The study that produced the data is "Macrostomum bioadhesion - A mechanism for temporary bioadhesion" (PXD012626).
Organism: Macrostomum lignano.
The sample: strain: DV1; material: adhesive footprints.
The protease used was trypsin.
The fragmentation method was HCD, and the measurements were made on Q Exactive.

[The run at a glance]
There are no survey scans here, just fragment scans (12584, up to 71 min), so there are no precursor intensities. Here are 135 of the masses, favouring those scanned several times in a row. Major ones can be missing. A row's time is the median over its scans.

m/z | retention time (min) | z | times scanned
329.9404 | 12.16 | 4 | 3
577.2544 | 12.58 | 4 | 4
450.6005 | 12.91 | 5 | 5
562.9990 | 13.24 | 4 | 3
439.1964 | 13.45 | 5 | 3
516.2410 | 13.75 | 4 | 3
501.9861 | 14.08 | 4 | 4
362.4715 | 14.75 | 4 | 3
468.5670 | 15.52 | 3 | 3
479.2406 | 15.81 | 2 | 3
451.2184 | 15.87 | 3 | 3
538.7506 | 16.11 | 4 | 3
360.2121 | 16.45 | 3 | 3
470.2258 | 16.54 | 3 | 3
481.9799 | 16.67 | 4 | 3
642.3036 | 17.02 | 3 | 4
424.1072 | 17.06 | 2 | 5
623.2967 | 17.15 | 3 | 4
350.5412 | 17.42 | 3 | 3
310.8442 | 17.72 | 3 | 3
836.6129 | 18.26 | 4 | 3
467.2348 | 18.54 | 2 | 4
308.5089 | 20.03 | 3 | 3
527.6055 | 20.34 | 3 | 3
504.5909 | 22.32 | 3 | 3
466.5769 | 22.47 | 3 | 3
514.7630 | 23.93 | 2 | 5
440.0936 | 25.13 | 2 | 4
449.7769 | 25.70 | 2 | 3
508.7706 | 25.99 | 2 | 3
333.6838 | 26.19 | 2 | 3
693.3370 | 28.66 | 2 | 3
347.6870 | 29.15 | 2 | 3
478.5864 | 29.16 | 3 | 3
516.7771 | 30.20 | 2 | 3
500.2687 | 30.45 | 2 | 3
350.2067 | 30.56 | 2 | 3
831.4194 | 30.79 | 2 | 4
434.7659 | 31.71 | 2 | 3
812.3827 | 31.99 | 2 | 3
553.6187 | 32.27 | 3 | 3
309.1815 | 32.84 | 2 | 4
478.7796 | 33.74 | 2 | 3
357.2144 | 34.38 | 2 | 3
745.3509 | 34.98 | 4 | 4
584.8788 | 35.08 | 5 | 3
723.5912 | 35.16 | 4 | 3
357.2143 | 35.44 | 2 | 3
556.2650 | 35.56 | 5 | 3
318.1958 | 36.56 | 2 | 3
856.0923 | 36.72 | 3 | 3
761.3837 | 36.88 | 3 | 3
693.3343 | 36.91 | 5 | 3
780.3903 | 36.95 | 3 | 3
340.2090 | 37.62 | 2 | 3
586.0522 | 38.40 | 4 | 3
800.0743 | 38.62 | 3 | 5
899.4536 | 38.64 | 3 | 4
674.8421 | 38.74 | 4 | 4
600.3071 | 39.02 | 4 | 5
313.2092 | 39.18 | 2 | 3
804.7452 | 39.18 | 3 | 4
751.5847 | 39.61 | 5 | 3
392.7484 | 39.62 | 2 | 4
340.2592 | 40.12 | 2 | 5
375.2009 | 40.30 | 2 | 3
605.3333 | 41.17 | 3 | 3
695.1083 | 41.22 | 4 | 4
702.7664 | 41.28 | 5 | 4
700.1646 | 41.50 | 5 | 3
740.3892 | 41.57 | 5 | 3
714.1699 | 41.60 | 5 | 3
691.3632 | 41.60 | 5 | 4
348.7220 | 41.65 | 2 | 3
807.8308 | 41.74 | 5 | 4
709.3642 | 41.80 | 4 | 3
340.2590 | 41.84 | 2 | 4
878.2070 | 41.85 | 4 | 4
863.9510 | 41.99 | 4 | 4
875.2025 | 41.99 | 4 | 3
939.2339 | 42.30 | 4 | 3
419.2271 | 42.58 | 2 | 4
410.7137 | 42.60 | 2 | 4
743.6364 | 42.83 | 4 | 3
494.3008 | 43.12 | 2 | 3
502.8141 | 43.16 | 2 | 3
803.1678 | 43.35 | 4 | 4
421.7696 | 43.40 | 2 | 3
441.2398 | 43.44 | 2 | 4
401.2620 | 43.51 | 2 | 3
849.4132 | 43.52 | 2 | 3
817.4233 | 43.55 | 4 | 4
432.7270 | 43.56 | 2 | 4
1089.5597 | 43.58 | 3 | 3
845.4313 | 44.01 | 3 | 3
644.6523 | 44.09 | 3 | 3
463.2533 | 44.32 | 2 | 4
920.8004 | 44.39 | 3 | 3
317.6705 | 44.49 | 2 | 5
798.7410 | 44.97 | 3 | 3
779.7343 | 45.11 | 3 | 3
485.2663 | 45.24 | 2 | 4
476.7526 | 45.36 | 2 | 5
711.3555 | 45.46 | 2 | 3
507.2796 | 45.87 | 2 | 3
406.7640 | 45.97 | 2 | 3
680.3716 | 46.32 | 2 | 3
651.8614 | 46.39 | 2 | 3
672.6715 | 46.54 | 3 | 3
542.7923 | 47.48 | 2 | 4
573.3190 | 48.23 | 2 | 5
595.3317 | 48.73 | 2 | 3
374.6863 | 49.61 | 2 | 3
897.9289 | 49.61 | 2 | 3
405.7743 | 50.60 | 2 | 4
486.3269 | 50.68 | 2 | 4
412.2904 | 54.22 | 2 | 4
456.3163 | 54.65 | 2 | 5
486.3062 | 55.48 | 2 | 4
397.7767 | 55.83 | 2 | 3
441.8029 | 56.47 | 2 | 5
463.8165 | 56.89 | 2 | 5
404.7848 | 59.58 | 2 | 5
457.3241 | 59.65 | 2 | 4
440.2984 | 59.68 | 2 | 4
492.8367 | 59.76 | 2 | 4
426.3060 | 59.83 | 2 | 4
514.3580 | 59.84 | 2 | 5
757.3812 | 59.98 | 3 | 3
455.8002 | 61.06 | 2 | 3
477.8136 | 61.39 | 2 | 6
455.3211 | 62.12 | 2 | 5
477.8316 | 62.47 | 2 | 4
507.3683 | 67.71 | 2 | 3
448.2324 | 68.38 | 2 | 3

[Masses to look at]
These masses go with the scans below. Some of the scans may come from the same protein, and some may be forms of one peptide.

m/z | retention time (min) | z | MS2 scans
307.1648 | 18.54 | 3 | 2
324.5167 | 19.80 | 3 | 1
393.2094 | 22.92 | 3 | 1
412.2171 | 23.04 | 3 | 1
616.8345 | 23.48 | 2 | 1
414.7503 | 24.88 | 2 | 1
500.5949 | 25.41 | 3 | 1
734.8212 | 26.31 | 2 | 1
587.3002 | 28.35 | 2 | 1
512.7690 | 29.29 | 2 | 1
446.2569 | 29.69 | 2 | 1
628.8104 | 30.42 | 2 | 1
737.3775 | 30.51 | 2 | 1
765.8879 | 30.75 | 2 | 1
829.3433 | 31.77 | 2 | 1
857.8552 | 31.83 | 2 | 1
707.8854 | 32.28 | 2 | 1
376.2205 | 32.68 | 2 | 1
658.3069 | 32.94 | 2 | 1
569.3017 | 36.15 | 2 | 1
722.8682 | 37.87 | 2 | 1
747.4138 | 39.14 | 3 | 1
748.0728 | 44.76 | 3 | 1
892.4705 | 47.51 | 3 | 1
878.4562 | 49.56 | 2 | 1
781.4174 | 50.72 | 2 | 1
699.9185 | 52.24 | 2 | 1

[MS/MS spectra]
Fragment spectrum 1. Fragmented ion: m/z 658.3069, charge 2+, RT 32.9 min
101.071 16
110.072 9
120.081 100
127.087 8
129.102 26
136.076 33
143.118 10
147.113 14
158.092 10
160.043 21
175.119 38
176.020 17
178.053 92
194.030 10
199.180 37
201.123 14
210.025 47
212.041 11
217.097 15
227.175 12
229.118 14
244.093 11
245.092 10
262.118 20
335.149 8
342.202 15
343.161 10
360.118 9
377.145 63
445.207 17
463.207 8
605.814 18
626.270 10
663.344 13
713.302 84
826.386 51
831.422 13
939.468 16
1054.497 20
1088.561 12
Candidate: FNDLISYQC[+57.0215]R (99%)
Fragment matches:
imm(Q): 101.071
imm(F): 120.081
imm(Y): 136.076
y1-NH3: 158.092
y1: 175.119
LI-CO internal: 199.180
IS internal: 201.123
LI internal: 227.175
DL internal: 229.118
b2-NH3: 245.092
b2: 262.118
y2: 335.149
DLI internal: 342.202
NDL internal: 343.161
b3-NH3: 360.118
b3: 377.145
y3: 463.207
y4: 626.270
y5: 713.302
y6: 826.386
y7: 939.468
y8: 1054.497

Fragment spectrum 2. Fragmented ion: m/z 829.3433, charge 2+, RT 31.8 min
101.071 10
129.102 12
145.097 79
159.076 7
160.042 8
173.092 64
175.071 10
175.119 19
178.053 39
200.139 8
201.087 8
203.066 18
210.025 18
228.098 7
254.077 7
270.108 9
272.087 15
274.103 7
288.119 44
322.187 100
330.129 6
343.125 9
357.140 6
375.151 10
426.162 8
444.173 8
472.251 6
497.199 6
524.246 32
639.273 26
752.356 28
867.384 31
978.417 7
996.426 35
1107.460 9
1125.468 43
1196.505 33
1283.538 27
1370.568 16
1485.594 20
Candidate: TADSSAEEDIDSDFR (99%)
Fragment matches:
a2: 145.097
SA internal: 159.076
b2: 173.092
SS internal: 175.071
y1: 175.119
AE internal: 201.087
DS internal: 203.066
b3-H2O: 270.108
ADS internal: 274.103
b3: 288.119
y2: 322.187
AEE internal: 330.129
b4-H2O: 357.140
b4: 375.151
b5-H2O: 444.173
y4: 524.246
y5: 639.273
y6: 752.356
y7: 867.384
y8-H2O: 978.417
y8: 996.426
y9-H2O: 1107.460
y9: 1125.468
y10: 1196.505
y11: 1283.538
y12: 1370.568
y13: 1485.594

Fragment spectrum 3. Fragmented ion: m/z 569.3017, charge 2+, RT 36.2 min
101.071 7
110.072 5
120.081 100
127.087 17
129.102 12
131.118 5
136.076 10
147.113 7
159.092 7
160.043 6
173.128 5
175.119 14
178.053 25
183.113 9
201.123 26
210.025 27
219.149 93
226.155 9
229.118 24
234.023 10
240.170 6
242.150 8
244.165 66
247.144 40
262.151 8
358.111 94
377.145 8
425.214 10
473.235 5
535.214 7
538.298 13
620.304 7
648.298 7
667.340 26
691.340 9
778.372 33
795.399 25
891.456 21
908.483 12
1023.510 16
Candidate: FVISAFNDPK (99%)
Fragment matches:
imm(F): 120.081
y1-H2O: 129.102
y1: 147.113
IS-CO internal: 173.128
IS-H2O internal: 183.113
IS internal: 201.123
a2: 219.149
y2-H2O: 226.155
y2: 244.165
b2: 247.144
FND internal: 377.145
y4: 473.235
y5: 620.304
y6: 691.340
y7: 778.372
y8: 891.456

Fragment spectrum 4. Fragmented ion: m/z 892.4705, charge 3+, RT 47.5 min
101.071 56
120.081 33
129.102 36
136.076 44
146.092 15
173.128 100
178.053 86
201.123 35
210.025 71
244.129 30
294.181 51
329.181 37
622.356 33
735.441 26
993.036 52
Candidate: SIQC[+57.0215]SIPSDRDPNLEILLGGTIFK at M+2 (90%)
Fragment matches:
imm(Q): 101.071
imm(F): 120.081
y1-H2O: 129.102
a2: 173.128
b2: 201.123
y2: 294.181
b3: 329.181
y6: 622.356
y7: 735.441
y18++: 993.036

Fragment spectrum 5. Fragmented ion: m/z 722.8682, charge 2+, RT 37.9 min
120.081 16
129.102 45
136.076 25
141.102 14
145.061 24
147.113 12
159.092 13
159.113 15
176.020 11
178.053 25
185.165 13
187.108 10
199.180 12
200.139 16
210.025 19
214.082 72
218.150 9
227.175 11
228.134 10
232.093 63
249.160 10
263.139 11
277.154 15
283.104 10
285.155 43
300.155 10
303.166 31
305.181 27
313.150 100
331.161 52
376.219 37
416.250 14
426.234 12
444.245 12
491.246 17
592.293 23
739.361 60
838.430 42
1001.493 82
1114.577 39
Candidate: SGSVIYVFTDASAK (99%)
Fragment matches:
imm(F): 120.081
y1-H2O: 129.102
imm(Y): 136.076
b2: 145.061
y1: 147.113
SV-CO internal: 159.113
SV internal: 187.108
y2-H2O: 200.139
b3-H2O: 214.082
y2: 218.150
b3: 232.093
IY-CO internal: 249.160
YV internal: 263.139
IY internal: 277.154
a4: 303.166
y3: 305.181
b4-H2O: 313.150
b4: 331.161
y4: 376.219
a5: 416.250
b5-H2O: 426.234
b5: 444.245
y5: 491.246
y6: 592.293
y7: 739.361
y8: 838.430
y9: 1001.493
y10: 1114.577

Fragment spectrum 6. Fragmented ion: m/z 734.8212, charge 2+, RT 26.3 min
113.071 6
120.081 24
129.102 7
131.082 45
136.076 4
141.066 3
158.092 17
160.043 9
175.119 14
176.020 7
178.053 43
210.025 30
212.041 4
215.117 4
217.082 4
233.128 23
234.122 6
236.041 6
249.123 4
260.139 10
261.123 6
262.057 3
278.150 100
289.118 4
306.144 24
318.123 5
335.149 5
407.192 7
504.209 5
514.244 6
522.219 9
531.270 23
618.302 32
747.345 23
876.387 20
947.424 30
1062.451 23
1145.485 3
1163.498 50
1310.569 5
Candidate: [+57.0215]-TFTDAEESPVC[+57.0215]R (60%); or none of these (40%)
Fragment matches:
imm(F): 120.081
a1: 131.082
y1-NH3: 158.092
y1: 175.119
TD internal: 217.082
FT internal: 249.123
a2: 278.150
b2: 306.144
y2-NH3: 318.123
y2: 335.149
b3: 407.192
b4-H2O: 504.209
y4-NH3: 514.244
b4: 522.219
y4: 531.270
y5: 618.302
y6: 747.345
y7: 876.387
y8: 947.424
y9: 1062.451
y10-H2O: 1145.485
y10: 1163.498
y11: 1310.569

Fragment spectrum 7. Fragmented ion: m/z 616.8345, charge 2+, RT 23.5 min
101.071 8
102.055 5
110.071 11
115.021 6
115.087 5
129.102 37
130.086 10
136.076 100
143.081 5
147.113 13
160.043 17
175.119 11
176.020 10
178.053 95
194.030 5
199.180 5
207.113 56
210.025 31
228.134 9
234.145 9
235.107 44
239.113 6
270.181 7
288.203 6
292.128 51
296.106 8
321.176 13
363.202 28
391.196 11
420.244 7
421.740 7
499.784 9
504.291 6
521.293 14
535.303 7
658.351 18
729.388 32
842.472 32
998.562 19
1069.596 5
Candidate: YAGVIAHTVSSK (99%)
Fragment matches:
imm(H): 110.071
y1-H2O: 129.102
y1-NH3: 130.086
imm(Y): 136.076
y1: 147.113
a2: 207.113
AGV internal: 228.134
y2: 234.145
b2: 235.107
HT internal: 239.113
GVI internal: 270.181
b3: 292.128
y3: 321.176
a4: 363.202
b4: 391.196
y4: 420.244
y8++: 421.740
y10++: 499.784
y5: 521.293
y11++: 535.303
y6: 658.351
y7: 729.388
y8: 842.472
y10: 998.562
y11: 1069.596

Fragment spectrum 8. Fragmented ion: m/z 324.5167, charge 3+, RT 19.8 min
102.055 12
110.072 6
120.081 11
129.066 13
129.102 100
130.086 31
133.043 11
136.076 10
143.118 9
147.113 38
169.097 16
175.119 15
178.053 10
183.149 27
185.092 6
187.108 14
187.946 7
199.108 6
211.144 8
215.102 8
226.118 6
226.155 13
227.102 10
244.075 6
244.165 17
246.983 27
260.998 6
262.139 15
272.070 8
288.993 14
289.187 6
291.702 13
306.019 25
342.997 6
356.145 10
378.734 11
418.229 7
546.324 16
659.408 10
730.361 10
Candidate: LKPEEIDK (90%)
Fragment matches:
imm(E): 102.055
y1-H2O: 129.102
y1-NH3: 130.086
y1: 147.113
y2: 262.139
y6: 730.361
Further peaks fit a co-eluting peptide: VDPIKEAAK (3+), giving b2 215.102, y3 289.187, y4 418.229, y5 546.324, y6 659.408

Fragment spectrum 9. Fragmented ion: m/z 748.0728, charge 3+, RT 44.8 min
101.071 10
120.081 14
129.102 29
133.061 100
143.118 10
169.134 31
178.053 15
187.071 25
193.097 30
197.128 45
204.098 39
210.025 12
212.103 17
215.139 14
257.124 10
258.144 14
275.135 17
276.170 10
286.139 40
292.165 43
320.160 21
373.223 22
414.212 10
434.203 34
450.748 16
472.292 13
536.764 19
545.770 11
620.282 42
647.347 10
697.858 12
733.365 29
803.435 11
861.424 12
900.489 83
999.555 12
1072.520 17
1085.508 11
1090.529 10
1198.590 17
Candidate: DGLLTEIEPFKVPGVANTVSR (90%)
Fragment matches:
imm(F): 120.081
a3: 258.144
b3: 286.139
PFK internal: 373.223
y9++: 450.748
PFKV internal: 472.292
y6: 647.347
y8: 803.435
y9: 900.489
y10: 999.555

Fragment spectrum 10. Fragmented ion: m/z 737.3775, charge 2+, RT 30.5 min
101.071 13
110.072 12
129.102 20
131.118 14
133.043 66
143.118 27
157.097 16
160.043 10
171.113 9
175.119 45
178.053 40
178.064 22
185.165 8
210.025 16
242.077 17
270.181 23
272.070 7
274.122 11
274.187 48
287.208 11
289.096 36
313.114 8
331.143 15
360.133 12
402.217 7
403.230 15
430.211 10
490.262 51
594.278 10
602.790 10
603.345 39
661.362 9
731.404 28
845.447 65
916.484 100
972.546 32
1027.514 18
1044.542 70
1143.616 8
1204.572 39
Candidate: VGLC[+57.0215]QANQLSEVR (99%)
Fragment matches:
imm(Q): 101.071
a2: 129.102
imm(C(cam)): 133.043
GL-CO internal: 143.118
b2: 157.097
GL internal: 171.113
y1: 175.119
b3: 270.181
LC[+57.0215] internal: 274.122
y2: 274.187
C[+57.0215]Q internal: 289.096
GLC[+57.0215] internal: 331.143
C[+57.0215]QA internal: 360.133
a4: 402.217
y3: 403.230
b4: 430.211
y4: 490.262
y10-NH3++: 594.278
y10++: 602.790
y5: 603.345
y6: 731.404
y7: 845.447
y8: 916.484
y9-NH3: 1027.514
y9: 1044.542
y10: 1204.572

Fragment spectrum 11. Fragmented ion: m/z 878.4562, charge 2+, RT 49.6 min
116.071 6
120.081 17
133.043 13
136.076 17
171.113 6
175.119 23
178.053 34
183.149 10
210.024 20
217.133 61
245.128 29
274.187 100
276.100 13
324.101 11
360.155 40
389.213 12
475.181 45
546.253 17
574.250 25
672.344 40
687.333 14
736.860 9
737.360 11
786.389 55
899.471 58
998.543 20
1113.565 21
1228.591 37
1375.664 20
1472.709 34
Candidate: LGIPFDDVINPWDVR (99%)
Fragment matches:
imm(F): 120.081
b2: 171.113
y1: 175.119
PF-CO internal: 217.133
PF internal: 245.128
y2: 274.187
PFD internal: 360.155
y3: 389.213
PFDD internal: 475.181
PFDDV internal: 574.250
y5: 672.344
PFDDVI internal: 687.333
y12++: 736.860
y12++ 13C: 737.360
y6: 786.389
y7: 899.471
y8: 998.543
y9: 1113.565
y10: 1228.591
y11: 1375.664
y12: 1472.709

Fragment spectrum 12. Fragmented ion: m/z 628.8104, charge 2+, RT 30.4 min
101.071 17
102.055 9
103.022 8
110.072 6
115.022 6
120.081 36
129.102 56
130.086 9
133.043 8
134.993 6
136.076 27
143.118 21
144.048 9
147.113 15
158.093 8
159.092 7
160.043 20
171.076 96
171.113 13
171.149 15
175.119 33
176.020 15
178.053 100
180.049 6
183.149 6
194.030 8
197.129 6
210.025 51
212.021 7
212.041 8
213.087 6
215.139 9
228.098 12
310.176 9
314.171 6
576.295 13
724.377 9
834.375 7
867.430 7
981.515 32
Candidate: TPFLQSGTDYK (60%); or none of these (40%)
Fragment matches:
imm(Q): 101.071
imm(F): 120.081
y1-H2O: 129.102
y1-NH3: 130.086
imm(Y): 136.076
y1: 147.113
a2: 171.113
y2: 310.176

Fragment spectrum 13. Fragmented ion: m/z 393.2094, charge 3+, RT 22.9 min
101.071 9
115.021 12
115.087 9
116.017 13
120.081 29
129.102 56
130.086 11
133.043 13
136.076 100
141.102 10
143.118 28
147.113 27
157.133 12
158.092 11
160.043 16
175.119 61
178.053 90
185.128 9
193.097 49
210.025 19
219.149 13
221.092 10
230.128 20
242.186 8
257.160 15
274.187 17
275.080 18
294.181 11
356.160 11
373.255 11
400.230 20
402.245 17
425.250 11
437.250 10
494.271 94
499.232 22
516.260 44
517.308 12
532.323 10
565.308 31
Candidate: KLNC[+57.0215]PAGYVR (99%)
Fragment matches:
imm(C(cam)): 133.043
imm(Y): 136.076
y1-NH3: 158.092
y1: 175.119
GY-CO internal: 193.097
GY internal: 221.092
b2: 242.186
y2-NH3: 257.160
y2: 274.187
NC[+57.0215] internal: 275.080
y3: 437.250
y4: 494.271
b4-NH3: 499.232
b4: 516.260
y5: 565.308

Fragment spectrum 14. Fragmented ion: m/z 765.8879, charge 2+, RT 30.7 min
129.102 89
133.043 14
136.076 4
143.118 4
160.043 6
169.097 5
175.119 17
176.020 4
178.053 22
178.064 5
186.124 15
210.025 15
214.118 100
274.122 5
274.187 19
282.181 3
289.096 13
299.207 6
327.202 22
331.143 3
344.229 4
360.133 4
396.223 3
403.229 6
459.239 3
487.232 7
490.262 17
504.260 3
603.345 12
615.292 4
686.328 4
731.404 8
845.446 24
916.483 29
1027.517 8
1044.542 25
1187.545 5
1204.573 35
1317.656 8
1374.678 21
Against scan 10, this peptide measures about 57.02 Da heavier. Recurring here: scan 10's y3, y4, y5, y6, y7, y8, y9 and y10. Moved by the same mass: scan 10's b2 to 214.118, b3 to 327.202, b4 to 487.232.
Candidate: [+57.0215]-VGLC[+57.0215]QANQLSEVR (90%)
Fragment matches:
a1: 129.102
imm(C(cam)): 133.043
y1: 175.119
a2: 186.124
b2: 214.118
LC[+57.0215] internal: 274.122
y2: 274.187
C[+57.0215]Q internal: 289.096
a3: 299.207
b3: 327.202
GLC[+57.0215] internal: 331.143
C[+57.0215]QA internal: 360.133
y3: 403.229
a4: 459.239
b4: 487.232
y4: 490.262
y5: 603.345
b5: 615.292
b6: 686.328
y6: 731.404
y7: 845.446
y8: 916.483
y9-NH3: 1027.517
y9: 1044.542
y10-NH3: 1187.545
y10: 1204.573
y11: 1317.656
y12: 1374.678

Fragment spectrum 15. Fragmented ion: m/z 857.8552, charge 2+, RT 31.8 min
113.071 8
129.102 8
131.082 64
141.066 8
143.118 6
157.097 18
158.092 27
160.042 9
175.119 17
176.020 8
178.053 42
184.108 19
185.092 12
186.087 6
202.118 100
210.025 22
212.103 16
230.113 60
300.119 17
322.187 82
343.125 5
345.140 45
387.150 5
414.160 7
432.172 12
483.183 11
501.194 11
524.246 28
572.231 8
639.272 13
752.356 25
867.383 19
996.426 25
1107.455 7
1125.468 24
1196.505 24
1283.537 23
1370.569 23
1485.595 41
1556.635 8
Relative to scan 2, the neutral mass is about 57.02 Da heavier. The peaks in common include that scan's y6, y7, y8, y9, y10, y11, y12 and y13. Shifted by that mass: scan 2's b2 to 230.113, b3 to 345.140, b4 to 432.172.
Candidate: [+57.0215]-TADSSAEEDIDSDFR (80%); or none of these (20%)
Fragment matches:
a1: 131.082
y1-NH3: 158.092
y1: 175.119
a2: 202.118
b2-H2O: 212.103
b2: 230.113
y2: 322.187
b3: 345.140
b4-H2O: 414.160
b4: 432.172
b5-H2O: 501.194
y4: 524.246
b6-H2O: 572.231
y5: 639.272
y6: 752.356
y7: 867.383
y8: 996.426
y9-H2O: 1107.455
y9: 1125.468
y10: 1196.505
y11: 1283.537
y12: 1370.569
y13: 1485.595
y14: 1556.635

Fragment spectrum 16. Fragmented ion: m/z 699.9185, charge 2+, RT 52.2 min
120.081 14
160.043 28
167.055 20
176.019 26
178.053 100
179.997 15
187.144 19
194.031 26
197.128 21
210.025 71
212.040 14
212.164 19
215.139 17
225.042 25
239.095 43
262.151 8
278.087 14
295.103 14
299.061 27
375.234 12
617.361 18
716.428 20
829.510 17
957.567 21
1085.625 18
Candidate: ITVQQLVEILSR (99%)
Fragment matches:
a2: 187.144
b2-H2O: 197.128
b2: 215.139
y2: 262.151
y3: 375.234
y5: 617.361
y6: 716.428
y7: 829.510
y8: 957.567
y9: 1085.625

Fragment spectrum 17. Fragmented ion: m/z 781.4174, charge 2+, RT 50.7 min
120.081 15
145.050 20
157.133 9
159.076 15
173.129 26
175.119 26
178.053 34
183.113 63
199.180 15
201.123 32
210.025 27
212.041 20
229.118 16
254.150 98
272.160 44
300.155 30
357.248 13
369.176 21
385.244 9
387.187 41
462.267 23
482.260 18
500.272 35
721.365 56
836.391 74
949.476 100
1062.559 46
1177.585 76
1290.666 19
Candidate: ISALDIIDC[+57.0215]VSSLR (99%)
Fragment matches:
SA internal: 159.076
a2: 173.129
y1: 175.119
b2-H2O: 183.113
b2: 201.123
LD internal: 229.118
b3-H2O: 254.150
b3: 272.160
ALD internal: 300.155
a4: 357.248
b4: 385.244
SALD internal: 387.187
y4: 462.267
b5-H2O: 482.260
b5: 500.272
y6: 721.365
y7: 836.391
y8: 949.476
y9: 1062.559
y10: 1177.585
y11: 1290.666

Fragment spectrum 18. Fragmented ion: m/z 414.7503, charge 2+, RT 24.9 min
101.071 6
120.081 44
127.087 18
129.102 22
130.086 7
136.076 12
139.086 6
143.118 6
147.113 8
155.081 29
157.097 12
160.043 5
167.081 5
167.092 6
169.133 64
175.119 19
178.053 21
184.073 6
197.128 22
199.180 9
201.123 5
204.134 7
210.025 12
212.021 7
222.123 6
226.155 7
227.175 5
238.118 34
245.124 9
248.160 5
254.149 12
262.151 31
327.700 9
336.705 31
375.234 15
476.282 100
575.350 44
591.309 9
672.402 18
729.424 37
Candidate: VGPVTISR (99%)
Fragment matches:
GP-CO internal: 127.087
a2: 129.102
b2-H2O: 139.086
GP internal: 155.081
b2: 157.097
PV-CO internal: 169.133
y1: 175.119
PV internal: 197.128
VT internal: 201.123
a3: 226.155
y2-NH3: 245.124
b3: 254.149
y2: 262.151
y6-H2O++: 327.700
y6++: 336.705
y3: 375.234
y4: 476.282
y5: 575.350
y6: 672.402
y7: 729.424

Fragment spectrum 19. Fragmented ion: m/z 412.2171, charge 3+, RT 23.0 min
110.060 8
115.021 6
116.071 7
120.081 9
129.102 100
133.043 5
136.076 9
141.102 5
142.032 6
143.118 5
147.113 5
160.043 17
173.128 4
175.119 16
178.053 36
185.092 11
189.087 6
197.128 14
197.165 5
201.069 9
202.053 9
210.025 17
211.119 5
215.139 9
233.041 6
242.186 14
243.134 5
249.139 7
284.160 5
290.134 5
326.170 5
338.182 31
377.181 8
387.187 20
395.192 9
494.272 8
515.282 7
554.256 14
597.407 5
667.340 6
Candidate: unknown

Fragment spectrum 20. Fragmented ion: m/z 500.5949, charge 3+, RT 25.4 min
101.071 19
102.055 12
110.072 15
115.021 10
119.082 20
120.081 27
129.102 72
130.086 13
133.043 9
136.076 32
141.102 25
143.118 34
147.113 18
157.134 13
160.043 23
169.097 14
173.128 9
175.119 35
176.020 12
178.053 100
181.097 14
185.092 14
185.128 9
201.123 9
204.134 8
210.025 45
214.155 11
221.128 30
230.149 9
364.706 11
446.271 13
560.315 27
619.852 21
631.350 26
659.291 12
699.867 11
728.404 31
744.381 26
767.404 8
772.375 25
Candidate: TC[+57.0215]GRPSLPANSIAR (99%)
Fragment matches:
imm(C(cam)): 133.043
y1: 175.119
y7++: 364.706
y4: 446.271
y5: 560.315
y12++: 619.852
y6: 631.350
b6: 659.291
y13++: 699.867
y7: 728.404
a7: 744.381
b7: 772.375

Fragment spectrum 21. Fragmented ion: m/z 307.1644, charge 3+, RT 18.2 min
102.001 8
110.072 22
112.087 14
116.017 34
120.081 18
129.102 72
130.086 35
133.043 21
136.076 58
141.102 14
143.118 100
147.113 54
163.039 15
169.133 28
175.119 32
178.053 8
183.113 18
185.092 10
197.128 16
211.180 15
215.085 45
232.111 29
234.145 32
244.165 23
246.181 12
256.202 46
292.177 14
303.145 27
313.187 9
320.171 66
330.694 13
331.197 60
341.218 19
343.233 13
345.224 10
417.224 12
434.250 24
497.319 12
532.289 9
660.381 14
Candidate: C[+57.0215]VYRPPK (99%)
Fragment matches:
imm(R-NH3): 112.087
y1-H2O: 129.102
y1-NH3: 130.086
a1: 133.043
imm(Y): 136.076
y1: 147.113
a2: 232.111
y2: 244.165
y5++: 330.694
y3: 341.218
YRP internal: 417.224
y4: 497.319
y5: 660.381

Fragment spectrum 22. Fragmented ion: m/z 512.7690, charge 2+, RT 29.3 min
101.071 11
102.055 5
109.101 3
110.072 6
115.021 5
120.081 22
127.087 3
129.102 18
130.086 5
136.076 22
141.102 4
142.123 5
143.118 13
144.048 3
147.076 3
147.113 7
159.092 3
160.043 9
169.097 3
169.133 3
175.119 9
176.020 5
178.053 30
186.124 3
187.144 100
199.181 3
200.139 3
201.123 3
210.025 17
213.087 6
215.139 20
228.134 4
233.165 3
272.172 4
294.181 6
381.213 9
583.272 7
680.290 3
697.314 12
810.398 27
Candidate: TIINSDSFK (99%)
Fragment matches:
imm(F): 120.081
y1-H2O: 129.102
y1-NH3: 130.086
y1: 147.113
a2: 187.144
IN-CO internal: 200.139
b2: 215.139
IN internal: 228.134
y2: 294.181
y3: 381.213
y5: 583.272
y6-NH3: 680.290
y6: 697.314
y7: 810.398

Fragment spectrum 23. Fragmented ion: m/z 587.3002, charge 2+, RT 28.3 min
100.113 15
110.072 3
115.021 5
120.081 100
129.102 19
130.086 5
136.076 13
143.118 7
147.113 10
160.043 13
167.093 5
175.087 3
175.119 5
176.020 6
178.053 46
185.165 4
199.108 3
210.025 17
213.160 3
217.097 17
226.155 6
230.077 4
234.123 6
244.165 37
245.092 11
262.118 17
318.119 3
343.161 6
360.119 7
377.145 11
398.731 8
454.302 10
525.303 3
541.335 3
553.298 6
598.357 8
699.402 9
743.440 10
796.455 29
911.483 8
Candidate: FNDPTGSPLPK at M+1 (99%)
Fragment matches:
imm(F): 120.081
y1-H2O: 129.102
y1-NH3: 130.086
y1: 147.113
PT internal: 199.108
y2-H2O: 226.155
ND internal: 230.077
a2: 234.123
y2: 244.165
b2-NH3: 245.092
b2: 262.118
PTGS internal: 343.161
b3-NH3: 360.119
b3: 377.145
y8++: 398.731
y4: 454.302
y5: 541.335
PTGSPL internal: 553.298
y6: 598.357
y7: 699.402
y8: 796.455
y9: 911.483

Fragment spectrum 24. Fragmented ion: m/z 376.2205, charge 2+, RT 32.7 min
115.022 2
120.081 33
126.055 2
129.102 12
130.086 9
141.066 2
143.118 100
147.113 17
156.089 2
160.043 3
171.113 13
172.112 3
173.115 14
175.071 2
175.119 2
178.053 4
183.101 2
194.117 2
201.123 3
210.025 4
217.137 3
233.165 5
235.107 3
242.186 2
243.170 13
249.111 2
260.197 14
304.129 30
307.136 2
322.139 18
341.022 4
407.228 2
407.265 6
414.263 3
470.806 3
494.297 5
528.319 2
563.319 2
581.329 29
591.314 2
Candidate: GLSSFIK (90%)
Fragment matches:
imm(F): 120.081
y1-H2O: 129.102
y1-NH3: 130.086
a2: 143.118
y1: 147.113
b2: 171.113
SS internal: 175.071
LS internal: 201.123
SF internal: 235.107
y2-H2O: 242.186
y2-NH3: 243.170
y2: 260.197
SSF-H2O internal: 304.129
SSF internal: 322.139
y3: 407.265
y4: 494.297
y5-H2O: 563.319
y5: 581.329

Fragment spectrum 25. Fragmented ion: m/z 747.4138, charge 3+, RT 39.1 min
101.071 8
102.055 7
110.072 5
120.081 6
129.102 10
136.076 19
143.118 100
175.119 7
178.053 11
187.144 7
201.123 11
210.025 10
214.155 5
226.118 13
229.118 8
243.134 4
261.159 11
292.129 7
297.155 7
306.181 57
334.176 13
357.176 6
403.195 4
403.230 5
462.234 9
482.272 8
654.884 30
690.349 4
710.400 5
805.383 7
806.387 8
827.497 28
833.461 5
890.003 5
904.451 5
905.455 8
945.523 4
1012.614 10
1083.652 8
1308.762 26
Candidate: [+57.0215]-LYQLDIEPQAGKPEITIVR (65%); or none of these (35%)
Fragment matches:
imm(Q): 101.071
imm(E): 102.055
imm(Y): 136.076
a1: 143.118
y1: 175.119
LD-CO internal: 201.123
PQ internal: 226.118
LD internal: 229.118
IE internal: 243.134
YQ internal: 292.129
PQA internal: 297.155
a2: 306.181
b2: 334.176
QLD internal: 357.176
b3: 462.234
PQAGK internal: 482.272
y12++: 654.884
b5: 690.349
y13-H2O++: 710.400
y7: 827.497
y15++: 833.461
y16++: 890.003
y17-NH3++: 945.523
y9: 1012.614
y10: 1083.652
y12: 1308.762

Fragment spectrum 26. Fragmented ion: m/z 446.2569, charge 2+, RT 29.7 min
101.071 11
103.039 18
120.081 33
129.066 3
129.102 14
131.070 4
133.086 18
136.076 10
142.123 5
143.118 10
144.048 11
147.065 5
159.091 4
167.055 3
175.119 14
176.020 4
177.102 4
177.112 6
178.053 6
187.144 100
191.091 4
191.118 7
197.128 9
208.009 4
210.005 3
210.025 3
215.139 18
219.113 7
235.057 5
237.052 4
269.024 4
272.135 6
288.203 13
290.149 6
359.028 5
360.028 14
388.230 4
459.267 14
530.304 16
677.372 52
Candidate: TIFAAVNR (99%)
Fragment matches:
imm(F): 120.081
y1: 175.119
a2: 187.144
FA-CO internal: 191.118
b2-H2O: 197.128
b2: 215.139
FA internal: 219.113
y2-NH3: 272.135
FAA internal: 290.149
y3: 388.230
y4: 459.267
y5: 530.304
y6: 677.372

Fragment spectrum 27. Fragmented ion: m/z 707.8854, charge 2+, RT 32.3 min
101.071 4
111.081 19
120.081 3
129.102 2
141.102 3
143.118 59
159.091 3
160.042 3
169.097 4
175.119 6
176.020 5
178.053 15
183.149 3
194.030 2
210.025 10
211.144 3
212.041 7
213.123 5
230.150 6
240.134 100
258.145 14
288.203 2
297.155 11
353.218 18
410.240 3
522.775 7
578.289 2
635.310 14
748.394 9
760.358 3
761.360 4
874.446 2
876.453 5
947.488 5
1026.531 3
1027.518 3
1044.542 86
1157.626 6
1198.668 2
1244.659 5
Candidate: [+57.0215]-ISIPAQLGSSSAAR (85%); or none of these (15%)
Fragment matches:
imm(Q): 101.071
PA-CO internal: 141.102
a1: 143.118
PA internal: 169.097
y1: 175.119
IP-CO internal: 183.149
IP internal: 211.144
a2: 230.150
b2-H2O: 240.134
b2: 258.145
PAQ internal: 297.155
b3-H2O: 353.218
IPAQ internal: 410.240
y11++: 522.775
y6: 578.289
y7: 635.310
y8: 748.394
y9: 876.453
y10: 947.488
y11-H2O: 1026.531
y11-NH3: 1027.518
y11: 1044.542
y12: 1157.626
y13: 1244.659

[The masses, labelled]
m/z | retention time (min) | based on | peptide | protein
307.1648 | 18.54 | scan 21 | C[+57.0215]VYRPPK | SUEL-type lectin domain-containing protein (A0A267DD95)
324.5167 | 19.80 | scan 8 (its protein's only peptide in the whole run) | LKPEEIDK | Endoplasmic reticulum chaperone BIP (A0A1I8IVM0) (rests on one peptide)
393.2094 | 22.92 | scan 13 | KLNC[+57.0215]PAGYVR | SUEL-type lectin domain-containing protein (A0A267DD95)
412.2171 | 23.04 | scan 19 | unassigned | -
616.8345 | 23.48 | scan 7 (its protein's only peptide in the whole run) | YAGVIAHTVSSK | 60S ribosomal protein L32 (A0A267ETT5) (rests on one peptide)
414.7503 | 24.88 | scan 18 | VGPVTISR | SUEL-type lectin domain-containing protein (A0A267DD95)
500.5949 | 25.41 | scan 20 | TC[+57.0215]GRPSLPANSIAR | Cubilin (A0A267F135)
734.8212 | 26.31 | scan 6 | [+57.0215]-TFTDAEESPVC[+57.0215]R (uncertain) | VWFD domain-containing protein (A0A267G4B8), if the peptide is right
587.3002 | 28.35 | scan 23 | FNDPTGSPLPK at M+1 | Cubilin (A0A267F135)
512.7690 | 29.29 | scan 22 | TIINSDSFK | Cubilin (A0A267F135)
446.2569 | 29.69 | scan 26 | TIFAAVNR | SUEL-type lectin domain-containing protein (A0A267DD95)
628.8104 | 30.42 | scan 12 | TPFLQSGTDYK (uncertain) | acetyl-CoA C-acyltransferase (A0A267DFU4), if the peptide is right
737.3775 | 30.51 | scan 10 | VGLC[+57.0215]QANQLSEVR | VWFD domain-containing protein (A0A267G4B8)
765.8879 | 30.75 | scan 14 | [+57.0215]-VGLC[+57.0215]QANQLSEVR | VWFD domain-containing protein (A0A267G4B8)
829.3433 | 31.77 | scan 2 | TADSSAEEDIDSDFR | VWFD domain-containing protein (A0A267G4B8)
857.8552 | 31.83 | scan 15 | [+57.0215]-TADSSAEEDIDSDFR (uncertain) | VWFD domain-containing protein (A0A267G4B8), if the peptide is right
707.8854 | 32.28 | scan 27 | [+57.0215]-ISIPAQLGSSSAAR | VWFD domain-containing protein (A0A267G4B8)
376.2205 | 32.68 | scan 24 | GLSSFIK | SUEL-type lectin domain-containing protein (A0A267DD95)
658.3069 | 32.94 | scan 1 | FNDLISYQC[+57.0215]R | Cubilin (A0A267F135)
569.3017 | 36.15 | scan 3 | FVISAFNDPK | SUEL-type lectin domain-containing protein (A0A267DD95)
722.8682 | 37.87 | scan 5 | SGSVIYVFTDASAK | SUEL-type lectin domain-containing protein (A0A267DD95)
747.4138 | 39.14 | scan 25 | [+57.0215]-LYQLDIEPQAGKPEITIVR (uncertain) | VWFD domain-containing protein (A0A267G4B8), if the peptide is right
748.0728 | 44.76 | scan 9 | DGLLTEIEPFKVPGVANTVSR | acetyl-CoA C-acyltransferase (A0A267DFU4)
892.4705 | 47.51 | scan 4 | SIQC[+57.0215]SIPSDRDPNLEILLGGTIFK at M+2 | Cubilin (A0A267F135)
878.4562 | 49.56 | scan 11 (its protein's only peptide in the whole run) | LGIPFDDVINPWDVR | Peptidase_M3 domain-containing protein (A0A1I8IUL6) (rests on one peptide)
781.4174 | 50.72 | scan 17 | ISALDIIDC[+57.0215]VSSLR | Cubilin (A0A267F135)
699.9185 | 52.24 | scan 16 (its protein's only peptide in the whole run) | ITVQQLVEILSR | NmrA-like family domain-containing protein 1 (A0A267GDD6) (rests on one peptide)

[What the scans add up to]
- Scans 1, 4, 17, 20, 22 and 23: 6 peptides of Cubilin (BOX15_Mlig033701g1, A0A267F135). These scans cover residues 631-644, 685-708, 1142-1151, 1718-1731 and 2262-2281 of its 5869 residues.
- Scans 2, 10, 14 and 27: 3 peptides of VWFD domain-containing protein (BOX15_Mlig008746g5, A0A267G4B8). These scans cover residues 1999-2012, 2025-2039 and 2083-2095 of its 2152 residues. Scans 6, 15 and 25 may belong here too.
- Scans 3, 5, 13, 18, 21, 24 and 26: 7 peptides of SUEL-type lectin domain-containing protein (BOX15_Mlig000911g9, A0A267DD95). These scans cover residues 680-686, 705-714, 930-937, 1072-1078, 1302-1311, 1323-1330 and 1356-1369 of its 3501 residues.